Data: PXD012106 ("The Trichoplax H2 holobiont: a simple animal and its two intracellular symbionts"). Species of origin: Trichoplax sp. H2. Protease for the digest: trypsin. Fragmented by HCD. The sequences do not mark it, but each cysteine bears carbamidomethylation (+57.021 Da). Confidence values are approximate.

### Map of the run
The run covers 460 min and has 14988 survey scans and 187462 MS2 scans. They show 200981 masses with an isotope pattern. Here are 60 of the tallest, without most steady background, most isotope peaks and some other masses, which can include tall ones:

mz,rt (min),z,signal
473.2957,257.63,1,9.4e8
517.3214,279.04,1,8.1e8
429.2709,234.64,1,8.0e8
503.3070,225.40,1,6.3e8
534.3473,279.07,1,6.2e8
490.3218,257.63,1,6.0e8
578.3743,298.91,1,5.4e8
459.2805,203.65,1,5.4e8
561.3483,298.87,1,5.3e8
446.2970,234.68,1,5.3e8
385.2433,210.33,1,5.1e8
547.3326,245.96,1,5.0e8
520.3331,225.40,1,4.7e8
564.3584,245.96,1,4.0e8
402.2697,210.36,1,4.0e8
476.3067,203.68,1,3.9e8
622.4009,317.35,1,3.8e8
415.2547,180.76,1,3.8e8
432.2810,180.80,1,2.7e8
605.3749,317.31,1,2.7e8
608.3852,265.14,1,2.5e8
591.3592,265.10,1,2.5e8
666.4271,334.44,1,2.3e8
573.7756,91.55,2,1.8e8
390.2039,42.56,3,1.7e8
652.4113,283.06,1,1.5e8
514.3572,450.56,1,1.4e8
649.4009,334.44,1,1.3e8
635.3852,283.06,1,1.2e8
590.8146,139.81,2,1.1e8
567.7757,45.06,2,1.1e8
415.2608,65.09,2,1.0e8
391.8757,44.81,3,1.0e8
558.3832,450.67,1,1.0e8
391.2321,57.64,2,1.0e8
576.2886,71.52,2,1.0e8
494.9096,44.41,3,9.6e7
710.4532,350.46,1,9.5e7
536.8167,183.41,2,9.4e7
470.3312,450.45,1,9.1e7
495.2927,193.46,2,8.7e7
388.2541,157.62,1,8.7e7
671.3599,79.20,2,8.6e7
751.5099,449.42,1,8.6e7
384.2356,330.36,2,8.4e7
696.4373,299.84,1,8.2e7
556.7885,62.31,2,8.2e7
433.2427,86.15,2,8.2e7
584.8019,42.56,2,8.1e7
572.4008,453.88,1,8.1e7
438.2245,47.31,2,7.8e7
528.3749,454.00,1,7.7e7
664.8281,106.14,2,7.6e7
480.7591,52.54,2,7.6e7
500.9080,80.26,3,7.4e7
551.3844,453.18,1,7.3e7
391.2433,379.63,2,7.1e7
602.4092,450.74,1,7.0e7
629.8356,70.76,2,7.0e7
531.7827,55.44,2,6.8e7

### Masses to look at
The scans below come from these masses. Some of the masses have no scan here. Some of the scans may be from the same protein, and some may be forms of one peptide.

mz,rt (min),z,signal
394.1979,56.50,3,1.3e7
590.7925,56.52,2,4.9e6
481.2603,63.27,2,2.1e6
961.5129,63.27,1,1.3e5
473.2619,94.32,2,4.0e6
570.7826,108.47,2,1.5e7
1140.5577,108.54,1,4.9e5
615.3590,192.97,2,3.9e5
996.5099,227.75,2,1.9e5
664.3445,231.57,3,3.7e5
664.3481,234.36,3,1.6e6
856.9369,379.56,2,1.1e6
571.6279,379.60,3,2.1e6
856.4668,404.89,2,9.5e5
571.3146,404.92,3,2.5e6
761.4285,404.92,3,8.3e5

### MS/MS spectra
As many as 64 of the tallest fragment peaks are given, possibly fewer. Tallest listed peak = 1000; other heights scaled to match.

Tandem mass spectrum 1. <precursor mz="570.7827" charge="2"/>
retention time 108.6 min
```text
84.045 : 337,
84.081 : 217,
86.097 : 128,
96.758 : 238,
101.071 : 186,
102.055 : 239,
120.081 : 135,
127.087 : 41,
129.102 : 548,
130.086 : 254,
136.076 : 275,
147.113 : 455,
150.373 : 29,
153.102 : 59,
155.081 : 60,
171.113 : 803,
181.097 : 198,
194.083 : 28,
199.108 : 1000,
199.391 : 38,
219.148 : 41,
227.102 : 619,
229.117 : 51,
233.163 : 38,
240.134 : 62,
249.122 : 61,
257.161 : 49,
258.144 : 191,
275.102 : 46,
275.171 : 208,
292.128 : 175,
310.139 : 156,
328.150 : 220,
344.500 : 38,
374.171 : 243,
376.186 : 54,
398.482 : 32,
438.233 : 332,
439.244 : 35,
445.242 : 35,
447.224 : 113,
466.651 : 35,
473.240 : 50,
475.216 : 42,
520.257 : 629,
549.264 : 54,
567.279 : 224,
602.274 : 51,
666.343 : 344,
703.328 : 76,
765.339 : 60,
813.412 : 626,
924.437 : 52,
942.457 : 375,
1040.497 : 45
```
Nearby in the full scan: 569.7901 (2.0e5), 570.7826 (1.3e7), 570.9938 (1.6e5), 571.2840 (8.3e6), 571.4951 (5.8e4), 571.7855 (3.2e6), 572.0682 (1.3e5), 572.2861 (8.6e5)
Proposed peptide: TPEFVEYQK 99%
Labelled peaks: 199.108 (b2), 171.113 (a2), 520.257 (y8++), 813.412 (y6), 227.102 (internal-PE), 129.102 (y1-H2O), 147.113 (y1), 942.457 (y7), 666.343 (y5), 84.045 (immonium E-H2O), 438.233 (y3), 136.076 (immonium Y), 130.086 (y1-NH3), 374.171 (internal-PEF), 102.055 (immonium E), 567.279 (y4), 328.150 (b3), 84.081 (immonium K-NH3), 275.171 (y2), 181.097 (b2-H2O), 258.144 (y2-NH3), 101.071 (immonium Q), 292.128 (internal-YQ), 310.139 (b3-H2O), 120.081 (immonium F), 447.224 (a4), 703.328 (b6), 765.339 (internal-PEFVEY), 376.186 (internal-EFV), 549.264 (y4-H2O), 924.437 (y7-H2O), 229.117 (internal-VE), 473.240 (internal-PEFV), 257.161 (y2-H2O), 475.216 (b4)

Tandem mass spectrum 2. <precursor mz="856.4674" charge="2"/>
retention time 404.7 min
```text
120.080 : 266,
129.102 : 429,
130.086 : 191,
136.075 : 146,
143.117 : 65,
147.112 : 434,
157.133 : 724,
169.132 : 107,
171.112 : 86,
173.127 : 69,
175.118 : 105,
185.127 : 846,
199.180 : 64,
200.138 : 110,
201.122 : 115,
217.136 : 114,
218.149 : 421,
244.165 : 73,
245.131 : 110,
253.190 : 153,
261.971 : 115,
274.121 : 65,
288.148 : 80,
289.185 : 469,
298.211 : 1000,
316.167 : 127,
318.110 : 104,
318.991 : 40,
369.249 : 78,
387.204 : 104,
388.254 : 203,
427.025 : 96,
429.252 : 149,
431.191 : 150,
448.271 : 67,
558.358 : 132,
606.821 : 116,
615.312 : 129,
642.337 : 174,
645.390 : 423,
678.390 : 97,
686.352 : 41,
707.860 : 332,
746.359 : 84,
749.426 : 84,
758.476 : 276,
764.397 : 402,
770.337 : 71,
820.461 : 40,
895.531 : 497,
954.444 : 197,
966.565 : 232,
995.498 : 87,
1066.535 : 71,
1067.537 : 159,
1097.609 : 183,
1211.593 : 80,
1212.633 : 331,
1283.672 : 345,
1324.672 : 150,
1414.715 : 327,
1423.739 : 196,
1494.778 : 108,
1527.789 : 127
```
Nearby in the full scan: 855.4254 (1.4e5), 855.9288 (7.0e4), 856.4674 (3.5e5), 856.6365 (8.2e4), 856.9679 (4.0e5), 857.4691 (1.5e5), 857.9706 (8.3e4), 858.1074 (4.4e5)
Proposed peptide: AILMADMAHISGLVAAK 99%
Labelled peaks: 298.211 (b3), 185.127 (b2), 157.133 (a2), 895.531 (y9), 289.185 (y3), 147.112 (y1), 129.102 (y1-H2O), 645.390 (y7), 218.149 (y2), 764.397 (y15++), 1283.672 (y13), 707.860 (y14++), 1212.633 (y12), 1414.715 (y14), 758.476 (y8), 966.565 (y10), 388.254 (y4), 954.444 (b9), 1423.739 (b14), 130.086 (y1-NH3), 1097.609 (y11), 642.337 (y13++), 1067.537 (b10), 431.191 (internal-LMAD), 1324.672 (b13), 429.252 (b4), 558.358 (y6), 615.312 (b6), 316.167 (internal-LMA), 1527.789 (y15), 606.821 (y12++), 201.122 (y2-NH3), 217.136 (internal-LM-CO), 245.131 (internal-LM), 200.138 (y2-H2O), 1494.778 (b15), 318.110 (internal-MAD), 171.112 (internal-GL), 746.359 (b7), 1211.593 (b12), 448.271 (y9++), 143.117 (internal-GL-CO)

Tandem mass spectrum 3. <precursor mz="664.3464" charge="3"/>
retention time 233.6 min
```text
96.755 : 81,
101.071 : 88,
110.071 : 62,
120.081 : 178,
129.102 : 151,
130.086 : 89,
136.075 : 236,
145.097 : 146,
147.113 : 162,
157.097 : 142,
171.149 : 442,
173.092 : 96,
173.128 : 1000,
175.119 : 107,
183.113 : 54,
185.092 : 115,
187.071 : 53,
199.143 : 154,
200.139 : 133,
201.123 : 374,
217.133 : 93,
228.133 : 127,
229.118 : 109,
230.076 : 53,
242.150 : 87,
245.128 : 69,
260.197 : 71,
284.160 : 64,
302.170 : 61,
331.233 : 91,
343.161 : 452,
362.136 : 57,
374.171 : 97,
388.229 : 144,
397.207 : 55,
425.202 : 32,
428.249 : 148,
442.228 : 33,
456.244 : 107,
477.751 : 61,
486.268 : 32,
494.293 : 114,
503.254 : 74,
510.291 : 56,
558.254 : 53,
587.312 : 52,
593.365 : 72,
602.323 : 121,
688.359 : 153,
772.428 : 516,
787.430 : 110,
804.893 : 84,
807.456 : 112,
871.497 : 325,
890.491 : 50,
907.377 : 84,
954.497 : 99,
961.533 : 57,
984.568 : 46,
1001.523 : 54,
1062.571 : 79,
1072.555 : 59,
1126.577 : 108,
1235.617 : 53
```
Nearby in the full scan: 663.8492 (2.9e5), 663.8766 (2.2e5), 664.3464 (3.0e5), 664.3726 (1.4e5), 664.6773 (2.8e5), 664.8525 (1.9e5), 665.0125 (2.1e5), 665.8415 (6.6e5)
Proposed peptide: VVPSPFEYADVVTTTTHK 90%
Labelled peaks: 171.149 (a2), 136.075 (immonium Y), 120.081 (immonium F), 147.113 (y1), 199.143 (b2), 688.359 (y6), 129.102 (y1-H2O), 787.430 (y7), 374.171 (internal-PFE), 130.086 (y1-NH3), 804.893 (y14++), 284.160 (internal-VPS), 110.071 (immonium H), 1072.555 (y10), 1001.523 (y9), 558.254 (internal-PSPFE), 1235.617 (y11), 587.312 (y5), 486.268 (y4)
Likely interfering peptide: TVTAM(ox)DVVYALK [z=2] - 201.123 (b2), 260.197 (y2), 302.170 (b3), 331.233 (y3), 494.293 (y4), 593.365 (y5), 807.456 (y7), 954.497 (y8), 1126.577 (y10)

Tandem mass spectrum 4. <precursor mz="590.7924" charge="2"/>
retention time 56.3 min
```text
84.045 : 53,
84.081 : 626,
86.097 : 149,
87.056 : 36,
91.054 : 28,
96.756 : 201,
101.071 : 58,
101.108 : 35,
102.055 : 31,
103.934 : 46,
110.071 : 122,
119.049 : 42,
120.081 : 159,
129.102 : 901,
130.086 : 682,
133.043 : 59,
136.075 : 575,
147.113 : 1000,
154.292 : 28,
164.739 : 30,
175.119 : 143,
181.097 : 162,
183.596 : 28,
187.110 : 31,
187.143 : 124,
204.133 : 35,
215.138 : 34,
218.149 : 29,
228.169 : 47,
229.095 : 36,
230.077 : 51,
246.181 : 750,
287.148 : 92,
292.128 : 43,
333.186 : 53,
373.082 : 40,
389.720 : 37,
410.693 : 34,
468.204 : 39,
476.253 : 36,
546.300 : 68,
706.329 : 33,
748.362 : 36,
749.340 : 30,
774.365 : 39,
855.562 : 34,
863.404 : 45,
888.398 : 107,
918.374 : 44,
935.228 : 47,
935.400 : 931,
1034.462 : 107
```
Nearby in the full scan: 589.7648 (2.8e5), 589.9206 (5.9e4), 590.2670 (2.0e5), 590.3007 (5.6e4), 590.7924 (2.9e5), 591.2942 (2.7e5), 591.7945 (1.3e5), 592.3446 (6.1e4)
Proposed peptide: FREICNDVK 99%
Labelled peaks: 147.113 (y1), 935.400 (b7), 129.102 (y1-H2O), 246.181 (y2), 130.086 (y1-NH3), 84.081 (immonium K-NH3), 120.081 (immonium F), 86.097 (immonium L/I), 1034.462 (b8), 287.148 (b2-NH3), 546.300 (b4), 133.043 (immonium C(cam)), 84.045 (immonium E-H2O), 230.077 (internal-ND), 228.169 (y2-H2O), 918.374 (b7-NH3), 468.204 (b7++), 748.362 (y6), 87.056 (immonium N), 101.108 (immonium K), 410.693 (b6++), 706.329 (b5), 102.055 (immonium E)

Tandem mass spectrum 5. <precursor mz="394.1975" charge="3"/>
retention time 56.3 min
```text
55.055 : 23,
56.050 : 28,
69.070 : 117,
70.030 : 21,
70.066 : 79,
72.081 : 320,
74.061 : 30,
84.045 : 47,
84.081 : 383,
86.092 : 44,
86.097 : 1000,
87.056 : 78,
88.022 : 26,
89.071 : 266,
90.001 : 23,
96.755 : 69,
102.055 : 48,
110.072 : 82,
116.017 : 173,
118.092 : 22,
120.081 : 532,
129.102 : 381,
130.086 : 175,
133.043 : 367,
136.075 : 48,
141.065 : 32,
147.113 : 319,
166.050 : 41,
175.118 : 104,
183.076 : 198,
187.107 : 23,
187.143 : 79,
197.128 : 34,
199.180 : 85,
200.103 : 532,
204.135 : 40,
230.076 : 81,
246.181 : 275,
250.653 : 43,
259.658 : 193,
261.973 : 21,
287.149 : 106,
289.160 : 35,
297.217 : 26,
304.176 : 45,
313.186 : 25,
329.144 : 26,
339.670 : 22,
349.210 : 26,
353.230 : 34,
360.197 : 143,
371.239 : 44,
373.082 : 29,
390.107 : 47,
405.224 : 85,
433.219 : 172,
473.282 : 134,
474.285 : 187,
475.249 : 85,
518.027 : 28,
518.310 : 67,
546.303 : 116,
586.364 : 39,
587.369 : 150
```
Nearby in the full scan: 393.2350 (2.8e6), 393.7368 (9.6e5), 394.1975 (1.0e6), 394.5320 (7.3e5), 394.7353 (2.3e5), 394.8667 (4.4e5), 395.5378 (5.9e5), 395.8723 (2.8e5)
The same neutral mass as scan 4, at another charge and at about the same time. Recurring here: scan 4's b4, y1 and y2.
Proposed peptide: FREICNDVK 99%
Labelled peaks: 86.097 (immonium L/I), 120.081 (immonium F), 84.081 (immonium K-NH3), 129.102 (y1-H2O), 133.043 (immonium C(cam)), 72.081 (immonium V), 147.113 (y1), 246.181 (y2), 130.086 (y1-NH3), 433.219 (b3), 546.303 (b4), 287.149 (b2-NH3), 405.224 (a3), 475.249 (y4), 87.056 (immonium N), 518.310 (a4), 102.055 (immonium E), 390.107 (internal-CND), 84.045 (immonium E-H2O), 304.176 (b2), 74.061 (y1++), 329.144 (internal-NDV)
Likely interfering peptide: AQILAGGR [z=2] - 175.118 (y1), 200.103 (b2), 289.160 (y3), 313.186 (b3), 360.197 (y4), 473.282 (y5), 586.364 (y6)

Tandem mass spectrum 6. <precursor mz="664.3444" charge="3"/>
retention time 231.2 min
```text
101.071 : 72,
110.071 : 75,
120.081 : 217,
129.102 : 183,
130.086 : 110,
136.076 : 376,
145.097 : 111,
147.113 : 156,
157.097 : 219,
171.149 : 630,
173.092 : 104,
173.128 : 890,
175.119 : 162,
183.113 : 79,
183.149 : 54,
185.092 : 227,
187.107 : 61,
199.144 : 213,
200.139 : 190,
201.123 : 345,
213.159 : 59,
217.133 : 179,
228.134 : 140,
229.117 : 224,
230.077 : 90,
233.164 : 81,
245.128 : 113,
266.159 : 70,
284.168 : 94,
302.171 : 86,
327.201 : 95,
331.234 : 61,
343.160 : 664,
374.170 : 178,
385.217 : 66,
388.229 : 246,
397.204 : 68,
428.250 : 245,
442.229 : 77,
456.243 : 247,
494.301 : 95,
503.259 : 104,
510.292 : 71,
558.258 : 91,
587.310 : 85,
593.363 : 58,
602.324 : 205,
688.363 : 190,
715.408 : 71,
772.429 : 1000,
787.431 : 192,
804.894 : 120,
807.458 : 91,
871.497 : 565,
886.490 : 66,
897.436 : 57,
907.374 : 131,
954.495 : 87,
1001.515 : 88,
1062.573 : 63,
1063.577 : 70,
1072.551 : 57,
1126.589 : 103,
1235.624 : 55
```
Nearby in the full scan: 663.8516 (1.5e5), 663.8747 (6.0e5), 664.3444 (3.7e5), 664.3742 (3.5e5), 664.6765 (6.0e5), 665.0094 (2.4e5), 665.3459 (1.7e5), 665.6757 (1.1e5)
The same precursor as scan 3, but 2 min earlier. Shared peaks include scan 3's y1, y5, y6, y7, y9, y10, y11 and y14++.
Proposed peptide: VVPSPFEYADVVTTTTHK 99%
Labelled peaks: 171.149 (a2), 136.076 (immonium Y), 120.081 (immonium F), 199.144 (b2), 787.431 (y7), 688.363 (y6), 129.102 (y1-H2O), 374.170 (internal-PFE), 147.113 (y1), 804.894 (y14++), 130.086 (y1-NH3), 284.168 (y2), 1001.515 (y9), 302.171 (internal-VTT), 587.310 (y5), 110.071 (immonium H), 266.159 (y2-H2O), 886.490 (y8), 385.217 (y3), 1072.551 (y10), 1235.624 (y11)
Likely interfering peptide: LDNLVGIVDVNR [z=2] - 175.119 (y1), 229.117 (b2), 343.160 (b3), 388.229 (y3), 456.243 (b4), 602.324 (y5), 715.408 (y6), 772.429 (y7), 871.497 (y8)

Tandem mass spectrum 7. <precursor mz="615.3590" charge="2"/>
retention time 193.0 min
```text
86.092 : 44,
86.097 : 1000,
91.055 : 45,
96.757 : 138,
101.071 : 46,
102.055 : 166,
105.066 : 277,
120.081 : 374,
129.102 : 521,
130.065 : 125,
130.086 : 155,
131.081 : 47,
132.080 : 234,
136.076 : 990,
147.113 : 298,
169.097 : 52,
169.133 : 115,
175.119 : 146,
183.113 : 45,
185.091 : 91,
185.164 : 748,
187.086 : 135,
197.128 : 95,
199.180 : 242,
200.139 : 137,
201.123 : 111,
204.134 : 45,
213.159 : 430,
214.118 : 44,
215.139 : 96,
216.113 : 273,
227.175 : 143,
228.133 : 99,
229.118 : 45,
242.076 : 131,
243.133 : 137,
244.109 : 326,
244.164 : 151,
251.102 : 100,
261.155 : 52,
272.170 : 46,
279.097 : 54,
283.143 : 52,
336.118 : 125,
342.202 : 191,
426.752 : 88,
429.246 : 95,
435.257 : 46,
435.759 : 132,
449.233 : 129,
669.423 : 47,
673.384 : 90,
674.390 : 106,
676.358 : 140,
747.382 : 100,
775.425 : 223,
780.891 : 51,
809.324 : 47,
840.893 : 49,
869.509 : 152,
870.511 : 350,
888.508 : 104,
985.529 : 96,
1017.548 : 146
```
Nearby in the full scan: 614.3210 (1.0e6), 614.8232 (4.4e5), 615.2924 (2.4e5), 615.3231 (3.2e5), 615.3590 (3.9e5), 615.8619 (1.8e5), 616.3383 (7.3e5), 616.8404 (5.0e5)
Proposed peptide: VLELVNISTNK 99%
Labelled peaks: 86.097 (immonium L/I), 185.164 (a2), 129.102 (y1-H2O), 213.159 (b2), 870.511 (y8-H2O), 147.113 (y1), 775.425 (y7), 342.202 (b3), 102.055 (immonium E), 130.086 (y1-NH3), 1017.548 (y9), 676.358 (y6), 435.759 (y8-H2O++), 449.233 (y4), 888.508 (y8), 261.155 (y2)

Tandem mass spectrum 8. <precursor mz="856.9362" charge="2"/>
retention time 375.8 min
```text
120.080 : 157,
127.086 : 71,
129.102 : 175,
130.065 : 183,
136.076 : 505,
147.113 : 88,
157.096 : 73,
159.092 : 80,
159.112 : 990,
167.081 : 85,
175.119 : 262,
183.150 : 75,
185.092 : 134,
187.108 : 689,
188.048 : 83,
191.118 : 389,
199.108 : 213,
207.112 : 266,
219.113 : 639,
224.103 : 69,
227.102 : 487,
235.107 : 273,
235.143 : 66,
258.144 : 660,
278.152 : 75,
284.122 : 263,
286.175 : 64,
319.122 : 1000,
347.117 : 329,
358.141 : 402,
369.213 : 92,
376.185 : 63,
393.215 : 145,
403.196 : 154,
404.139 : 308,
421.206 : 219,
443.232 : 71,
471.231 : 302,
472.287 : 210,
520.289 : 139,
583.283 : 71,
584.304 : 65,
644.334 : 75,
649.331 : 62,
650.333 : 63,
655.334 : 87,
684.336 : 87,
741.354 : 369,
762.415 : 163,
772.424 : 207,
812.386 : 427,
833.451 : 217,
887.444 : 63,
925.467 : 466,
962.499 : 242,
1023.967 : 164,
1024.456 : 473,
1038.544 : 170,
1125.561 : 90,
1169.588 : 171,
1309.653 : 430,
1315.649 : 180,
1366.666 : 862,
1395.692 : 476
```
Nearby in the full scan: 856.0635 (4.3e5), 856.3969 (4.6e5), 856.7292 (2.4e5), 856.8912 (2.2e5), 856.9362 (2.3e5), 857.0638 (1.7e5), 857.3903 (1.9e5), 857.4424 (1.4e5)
Proposed peptide: AFVPEMIIAGTSAYSR 99%
Labelled peaks: 219.113 (b2), 136.076 (immonium Y), 1395.692 (y13), 925.467 (y9), 812.386 (y8), 358.141 (internal-PEM), 191.118 (a2), 741.354 (y7), 175.119 (y1), 1169.588 (y11), 1038.544 (y10), 120.080 (immonium F), 684.336 (y6), 583.283 (y5)
Likely interfering peptide: CWGPSYEAIEMTLR [z=2] - 347.117 (b2), 404.139 (b3), 520.289 (y4), 649.331 (y5), 762.415 (y6), 833.451 (y7), 962.499 (y8), 1125.561 (y9), 1366.666 (y12)

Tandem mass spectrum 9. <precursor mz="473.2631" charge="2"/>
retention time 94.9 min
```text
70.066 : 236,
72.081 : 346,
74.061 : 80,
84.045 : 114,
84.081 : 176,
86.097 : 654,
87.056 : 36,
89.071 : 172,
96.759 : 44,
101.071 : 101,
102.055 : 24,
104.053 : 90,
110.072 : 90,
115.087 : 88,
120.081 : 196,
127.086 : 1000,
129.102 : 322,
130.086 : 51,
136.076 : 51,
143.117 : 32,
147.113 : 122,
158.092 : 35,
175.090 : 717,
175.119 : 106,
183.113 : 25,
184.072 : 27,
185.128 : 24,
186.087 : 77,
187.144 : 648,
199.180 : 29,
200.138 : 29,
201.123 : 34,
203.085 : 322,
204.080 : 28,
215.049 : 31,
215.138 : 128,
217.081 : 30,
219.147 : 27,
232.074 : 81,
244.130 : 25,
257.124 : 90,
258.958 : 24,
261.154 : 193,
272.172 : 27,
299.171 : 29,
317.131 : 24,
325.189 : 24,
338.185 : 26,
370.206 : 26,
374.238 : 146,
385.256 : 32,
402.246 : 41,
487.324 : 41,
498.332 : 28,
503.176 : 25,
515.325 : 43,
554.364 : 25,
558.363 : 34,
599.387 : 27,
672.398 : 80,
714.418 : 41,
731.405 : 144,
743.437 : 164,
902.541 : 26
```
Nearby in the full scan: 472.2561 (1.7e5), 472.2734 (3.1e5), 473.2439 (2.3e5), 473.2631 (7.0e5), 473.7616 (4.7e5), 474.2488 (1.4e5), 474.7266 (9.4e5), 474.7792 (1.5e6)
Proposed peptide: AMANALLNK 99%
Labelled peaks: 175.090 (a2), 86.097 (immonium L/I), 203.085 (b2), 129.102 (y1-H2O), 261.154 (y2), 84.081 (immonium K-NH3), 743.437 (y7), 374.238 (y3), 147.113 (y1), 257.124 (internal-ANA), 104.053 (immonium M), 672.398 (y6), 130.086 (y1-NH3), 487.324 (y4), 87.056 (immonium N), 558.363 (y5), 299.171 (internal-NAL), 370.206 (internal-ANAL), 244.130 (y2-NH3)

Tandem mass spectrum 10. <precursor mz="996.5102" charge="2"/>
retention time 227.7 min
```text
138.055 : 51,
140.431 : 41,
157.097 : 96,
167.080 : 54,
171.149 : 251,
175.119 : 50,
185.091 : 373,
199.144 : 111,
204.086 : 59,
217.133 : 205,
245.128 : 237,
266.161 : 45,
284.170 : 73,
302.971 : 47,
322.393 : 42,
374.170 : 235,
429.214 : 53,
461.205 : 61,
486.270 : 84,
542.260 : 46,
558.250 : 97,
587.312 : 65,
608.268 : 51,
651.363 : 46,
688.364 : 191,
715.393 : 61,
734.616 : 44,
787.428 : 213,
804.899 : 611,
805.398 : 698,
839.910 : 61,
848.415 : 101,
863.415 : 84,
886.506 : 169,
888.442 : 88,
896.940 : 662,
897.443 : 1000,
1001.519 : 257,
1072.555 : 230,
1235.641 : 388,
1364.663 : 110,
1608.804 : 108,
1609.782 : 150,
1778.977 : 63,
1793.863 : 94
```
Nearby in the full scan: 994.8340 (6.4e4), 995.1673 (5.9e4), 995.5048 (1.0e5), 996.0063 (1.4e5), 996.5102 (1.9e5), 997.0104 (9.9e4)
Proposed peptide: VVPSPFEYADVVTTTTHK picked at isotope +1 99%
Labelled peaks: 897.443 (y16++ iso1), 805.398 (y14++ iso1), 896.940 (y16++), 804.899 (y14++), 1235.641 (y11), 185.091 (internal-PS), 1001.519 (y9), 171.149 (a2), 245.128 (internal-PF), 374.170 (internal-PFE), 1072.555 (y10), 787.428 (y7), 217.133 (internal-PF-CO), 688.364 (y6), 886.506 (y8), 199.144 (b2), 1364.663 (y12), 1608.804 (y14), 848.415 (y15++), 157.097 (internal-PS-CO), 888.442 (y16-NH3++), 486.270 (y4), 284.170 (y2), 587.312 (y5), 839.910 (y15-NH3++), 461.205 (internal-SPFE), 167.080 (internal-PS-H2O), 429.214 (internal-PSPF), 608.268 (internal-PFEYA), 266.161 (y2-H2O)

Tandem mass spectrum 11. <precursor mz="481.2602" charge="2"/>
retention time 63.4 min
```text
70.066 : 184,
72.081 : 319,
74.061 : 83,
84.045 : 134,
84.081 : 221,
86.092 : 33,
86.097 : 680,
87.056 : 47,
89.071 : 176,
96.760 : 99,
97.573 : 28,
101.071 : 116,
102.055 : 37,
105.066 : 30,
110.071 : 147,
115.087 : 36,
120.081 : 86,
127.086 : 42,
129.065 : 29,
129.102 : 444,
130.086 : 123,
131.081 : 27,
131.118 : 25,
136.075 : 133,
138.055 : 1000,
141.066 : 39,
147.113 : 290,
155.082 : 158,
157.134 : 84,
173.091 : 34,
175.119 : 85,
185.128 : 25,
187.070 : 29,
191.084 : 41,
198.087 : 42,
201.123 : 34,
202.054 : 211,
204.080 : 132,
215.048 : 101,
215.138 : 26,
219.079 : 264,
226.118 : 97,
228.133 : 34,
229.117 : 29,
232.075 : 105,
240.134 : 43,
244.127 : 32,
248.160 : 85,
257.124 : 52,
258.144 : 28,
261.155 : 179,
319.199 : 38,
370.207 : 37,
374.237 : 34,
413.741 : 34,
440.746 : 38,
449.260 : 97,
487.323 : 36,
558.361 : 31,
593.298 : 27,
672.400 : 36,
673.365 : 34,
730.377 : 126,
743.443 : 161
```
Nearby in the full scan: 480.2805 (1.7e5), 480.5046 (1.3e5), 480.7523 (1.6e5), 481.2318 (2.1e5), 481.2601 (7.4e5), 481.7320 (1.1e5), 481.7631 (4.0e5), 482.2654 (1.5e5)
Relative to scan 9, the neutral mass is about 15.99 Da heavier. Shared peaks include that scan's y1, y2, y3, y4, y5, y6 and y7. Moved by the same mass: scan 9's b2 to 219.079.
Proposed peptide: AM(ox)ANALLNK 99%
Labelled peaks: 86.097 (immonium L/I), 129.102 (y1-H2O), 147.113 (y1), 219.079 (b2), 84.081 (immonium K-NH3), 261.155 (y2), 743.443 (y7), 155.082 (b2-CH4SO), 130.086 (y1-NH3), 449.260 (prec-CH4SO++), 226.118 (b3-CH4SO), 257.124 (internal-ANA), 87.056 (immonium N), 191.084 (a2), 370.207 (internal-ANAL), 672.400 (y6), 487.323 (y4), 374.237 (y3), 244.127 (y2-NH3), 558.361 (y5)

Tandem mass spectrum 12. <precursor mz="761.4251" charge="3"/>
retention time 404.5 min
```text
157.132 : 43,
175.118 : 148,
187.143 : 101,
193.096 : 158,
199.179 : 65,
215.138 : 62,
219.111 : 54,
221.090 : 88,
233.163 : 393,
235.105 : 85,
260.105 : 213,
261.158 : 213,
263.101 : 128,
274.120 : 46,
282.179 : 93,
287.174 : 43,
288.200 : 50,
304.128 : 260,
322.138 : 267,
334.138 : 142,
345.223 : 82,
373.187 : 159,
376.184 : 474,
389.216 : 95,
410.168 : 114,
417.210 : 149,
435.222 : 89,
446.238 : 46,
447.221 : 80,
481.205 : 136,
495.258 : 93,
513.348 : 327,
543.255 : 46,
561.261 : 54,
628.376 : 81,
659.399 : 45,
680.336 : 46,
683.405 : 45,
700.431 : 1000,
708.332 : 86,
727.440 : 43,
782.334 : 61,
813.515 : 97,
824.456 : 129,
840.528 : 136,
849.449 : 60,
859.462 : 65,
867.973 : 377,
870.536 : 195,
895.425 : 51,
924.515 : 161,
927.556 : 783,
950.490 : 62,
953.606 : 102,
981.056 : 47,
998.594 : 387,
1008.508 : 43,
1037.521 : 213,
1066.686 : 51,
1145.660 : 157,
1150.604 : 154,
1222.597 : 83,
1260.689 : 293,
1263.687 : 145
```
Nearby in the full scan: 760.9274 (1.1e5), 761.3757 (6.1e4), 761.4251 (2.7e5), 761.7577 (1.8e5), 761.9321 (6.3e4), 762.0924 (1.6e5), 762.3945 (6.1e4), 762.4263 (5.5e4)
Proposed peptide: GYTLISGGTDNHLILVDLRPK 99%
Labelled peaks: 867.973 (y16++), 513.348 (y4), 322.138 (b3), 304.128 (b3-H2O), 924.515 (y17++), 193.096 (a2), 417.210 (b4-H2O), 840.528 (y7), 824.456 (y15++), 953.606 (y8), 435.222 (b4), 221.090 (b2), 628.376 (y5), 859.462 (y16-NH3++), 1066.686 (y9), 981.056 (y18++), 659.399 (y11++), 727.440 (y6)
Likely interfering peptide: IFDFAGGIPTTLLR [z=2] - 175.118 (y1), 261.158 (b2), 288.200 (y2), 376.184 (b3), 700.431 (y6), 708.332 (b7), 813.515 (y7), 870.536 (y8), 927.556 (y9), 998.594 (y10), 1145.660 (y11), 1260.689 (y12)

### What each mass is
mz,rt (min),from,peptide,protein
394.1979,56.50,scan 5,FREICNDVK,glycine hydroxymethyltransferase (B3RMF1)
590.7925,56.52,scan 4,FREICNDVK,glycine hydroxymethyltransferase (B3RMF1)
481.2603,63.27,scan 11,AM(ox)ANALLNK,glycine hydroxymethyltransferase (B3RMF1)
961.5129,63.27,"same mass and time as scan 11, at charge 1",AM(ox)ANALLNK,glycine hydroxymethyltransferase (B3RMF1)
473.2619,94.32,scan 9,AMANALLNK,glycine hydroxymethyltransferase (B3RMF1)
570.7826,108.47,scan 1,TPEFVEYQK,glycine hydroxymethyltransferase (B3RMF1)
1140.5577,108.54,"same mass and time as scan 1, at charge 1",TPEFVEYQK,glycine hydroxymethyltransferase (B3RMF1)
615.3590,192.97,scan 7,VLELVNISTNK,glycine hydroxymethyltransferase (B3RMF1)
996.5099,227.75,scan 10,VVPSPFEYADVVTTTTHK picked at isotope +1,glycine hydroxymethyltransferase (B3RMF1)
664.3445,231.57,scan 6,VVPSPFEYADVVTTTTHK,glycine hydroxymethyltransferase (B3RMF1)
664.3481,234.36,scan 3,VVPSPFEYADVVTTTTHK,glycine hydroxymethyltransferase (B3RMF1)
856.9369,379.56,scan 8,AFVPEMIIAGTSAYSR,glycine hydroxymethyltransferase (B3RMF1)
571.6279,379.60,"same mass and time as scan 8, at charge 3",AFVPEMIIAGTSAYSR,glycine hydroxymethyltransferase (B3RMF1)
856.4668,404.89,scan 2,AILMADMAHISGLVAAK,glycine hydroxymethyltransferase (B3RMF1)
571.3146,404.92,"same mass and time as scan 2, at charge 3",AILMADMAHISGLVAAK,glycine hydroxymethyltransferase (B3RMF1)
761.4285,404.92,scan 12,GYTLISGGTDNHLILVDLRPK,glycine hydroxymethyltransferase (B3RMF1)

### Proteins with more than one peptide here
- Scans 1, 2, 3, 4, 5, 6, 7, 8, 9, 10, 11 and 12: 8 peptides of glycine hydroxymethyltransferase (TRIADDRAFT_53932, B3RMF1, Trichoplax adhaerens). These scans cover residues 271-286, 293-336, 373-381, 389-418 and 428-438 of its 532 residues.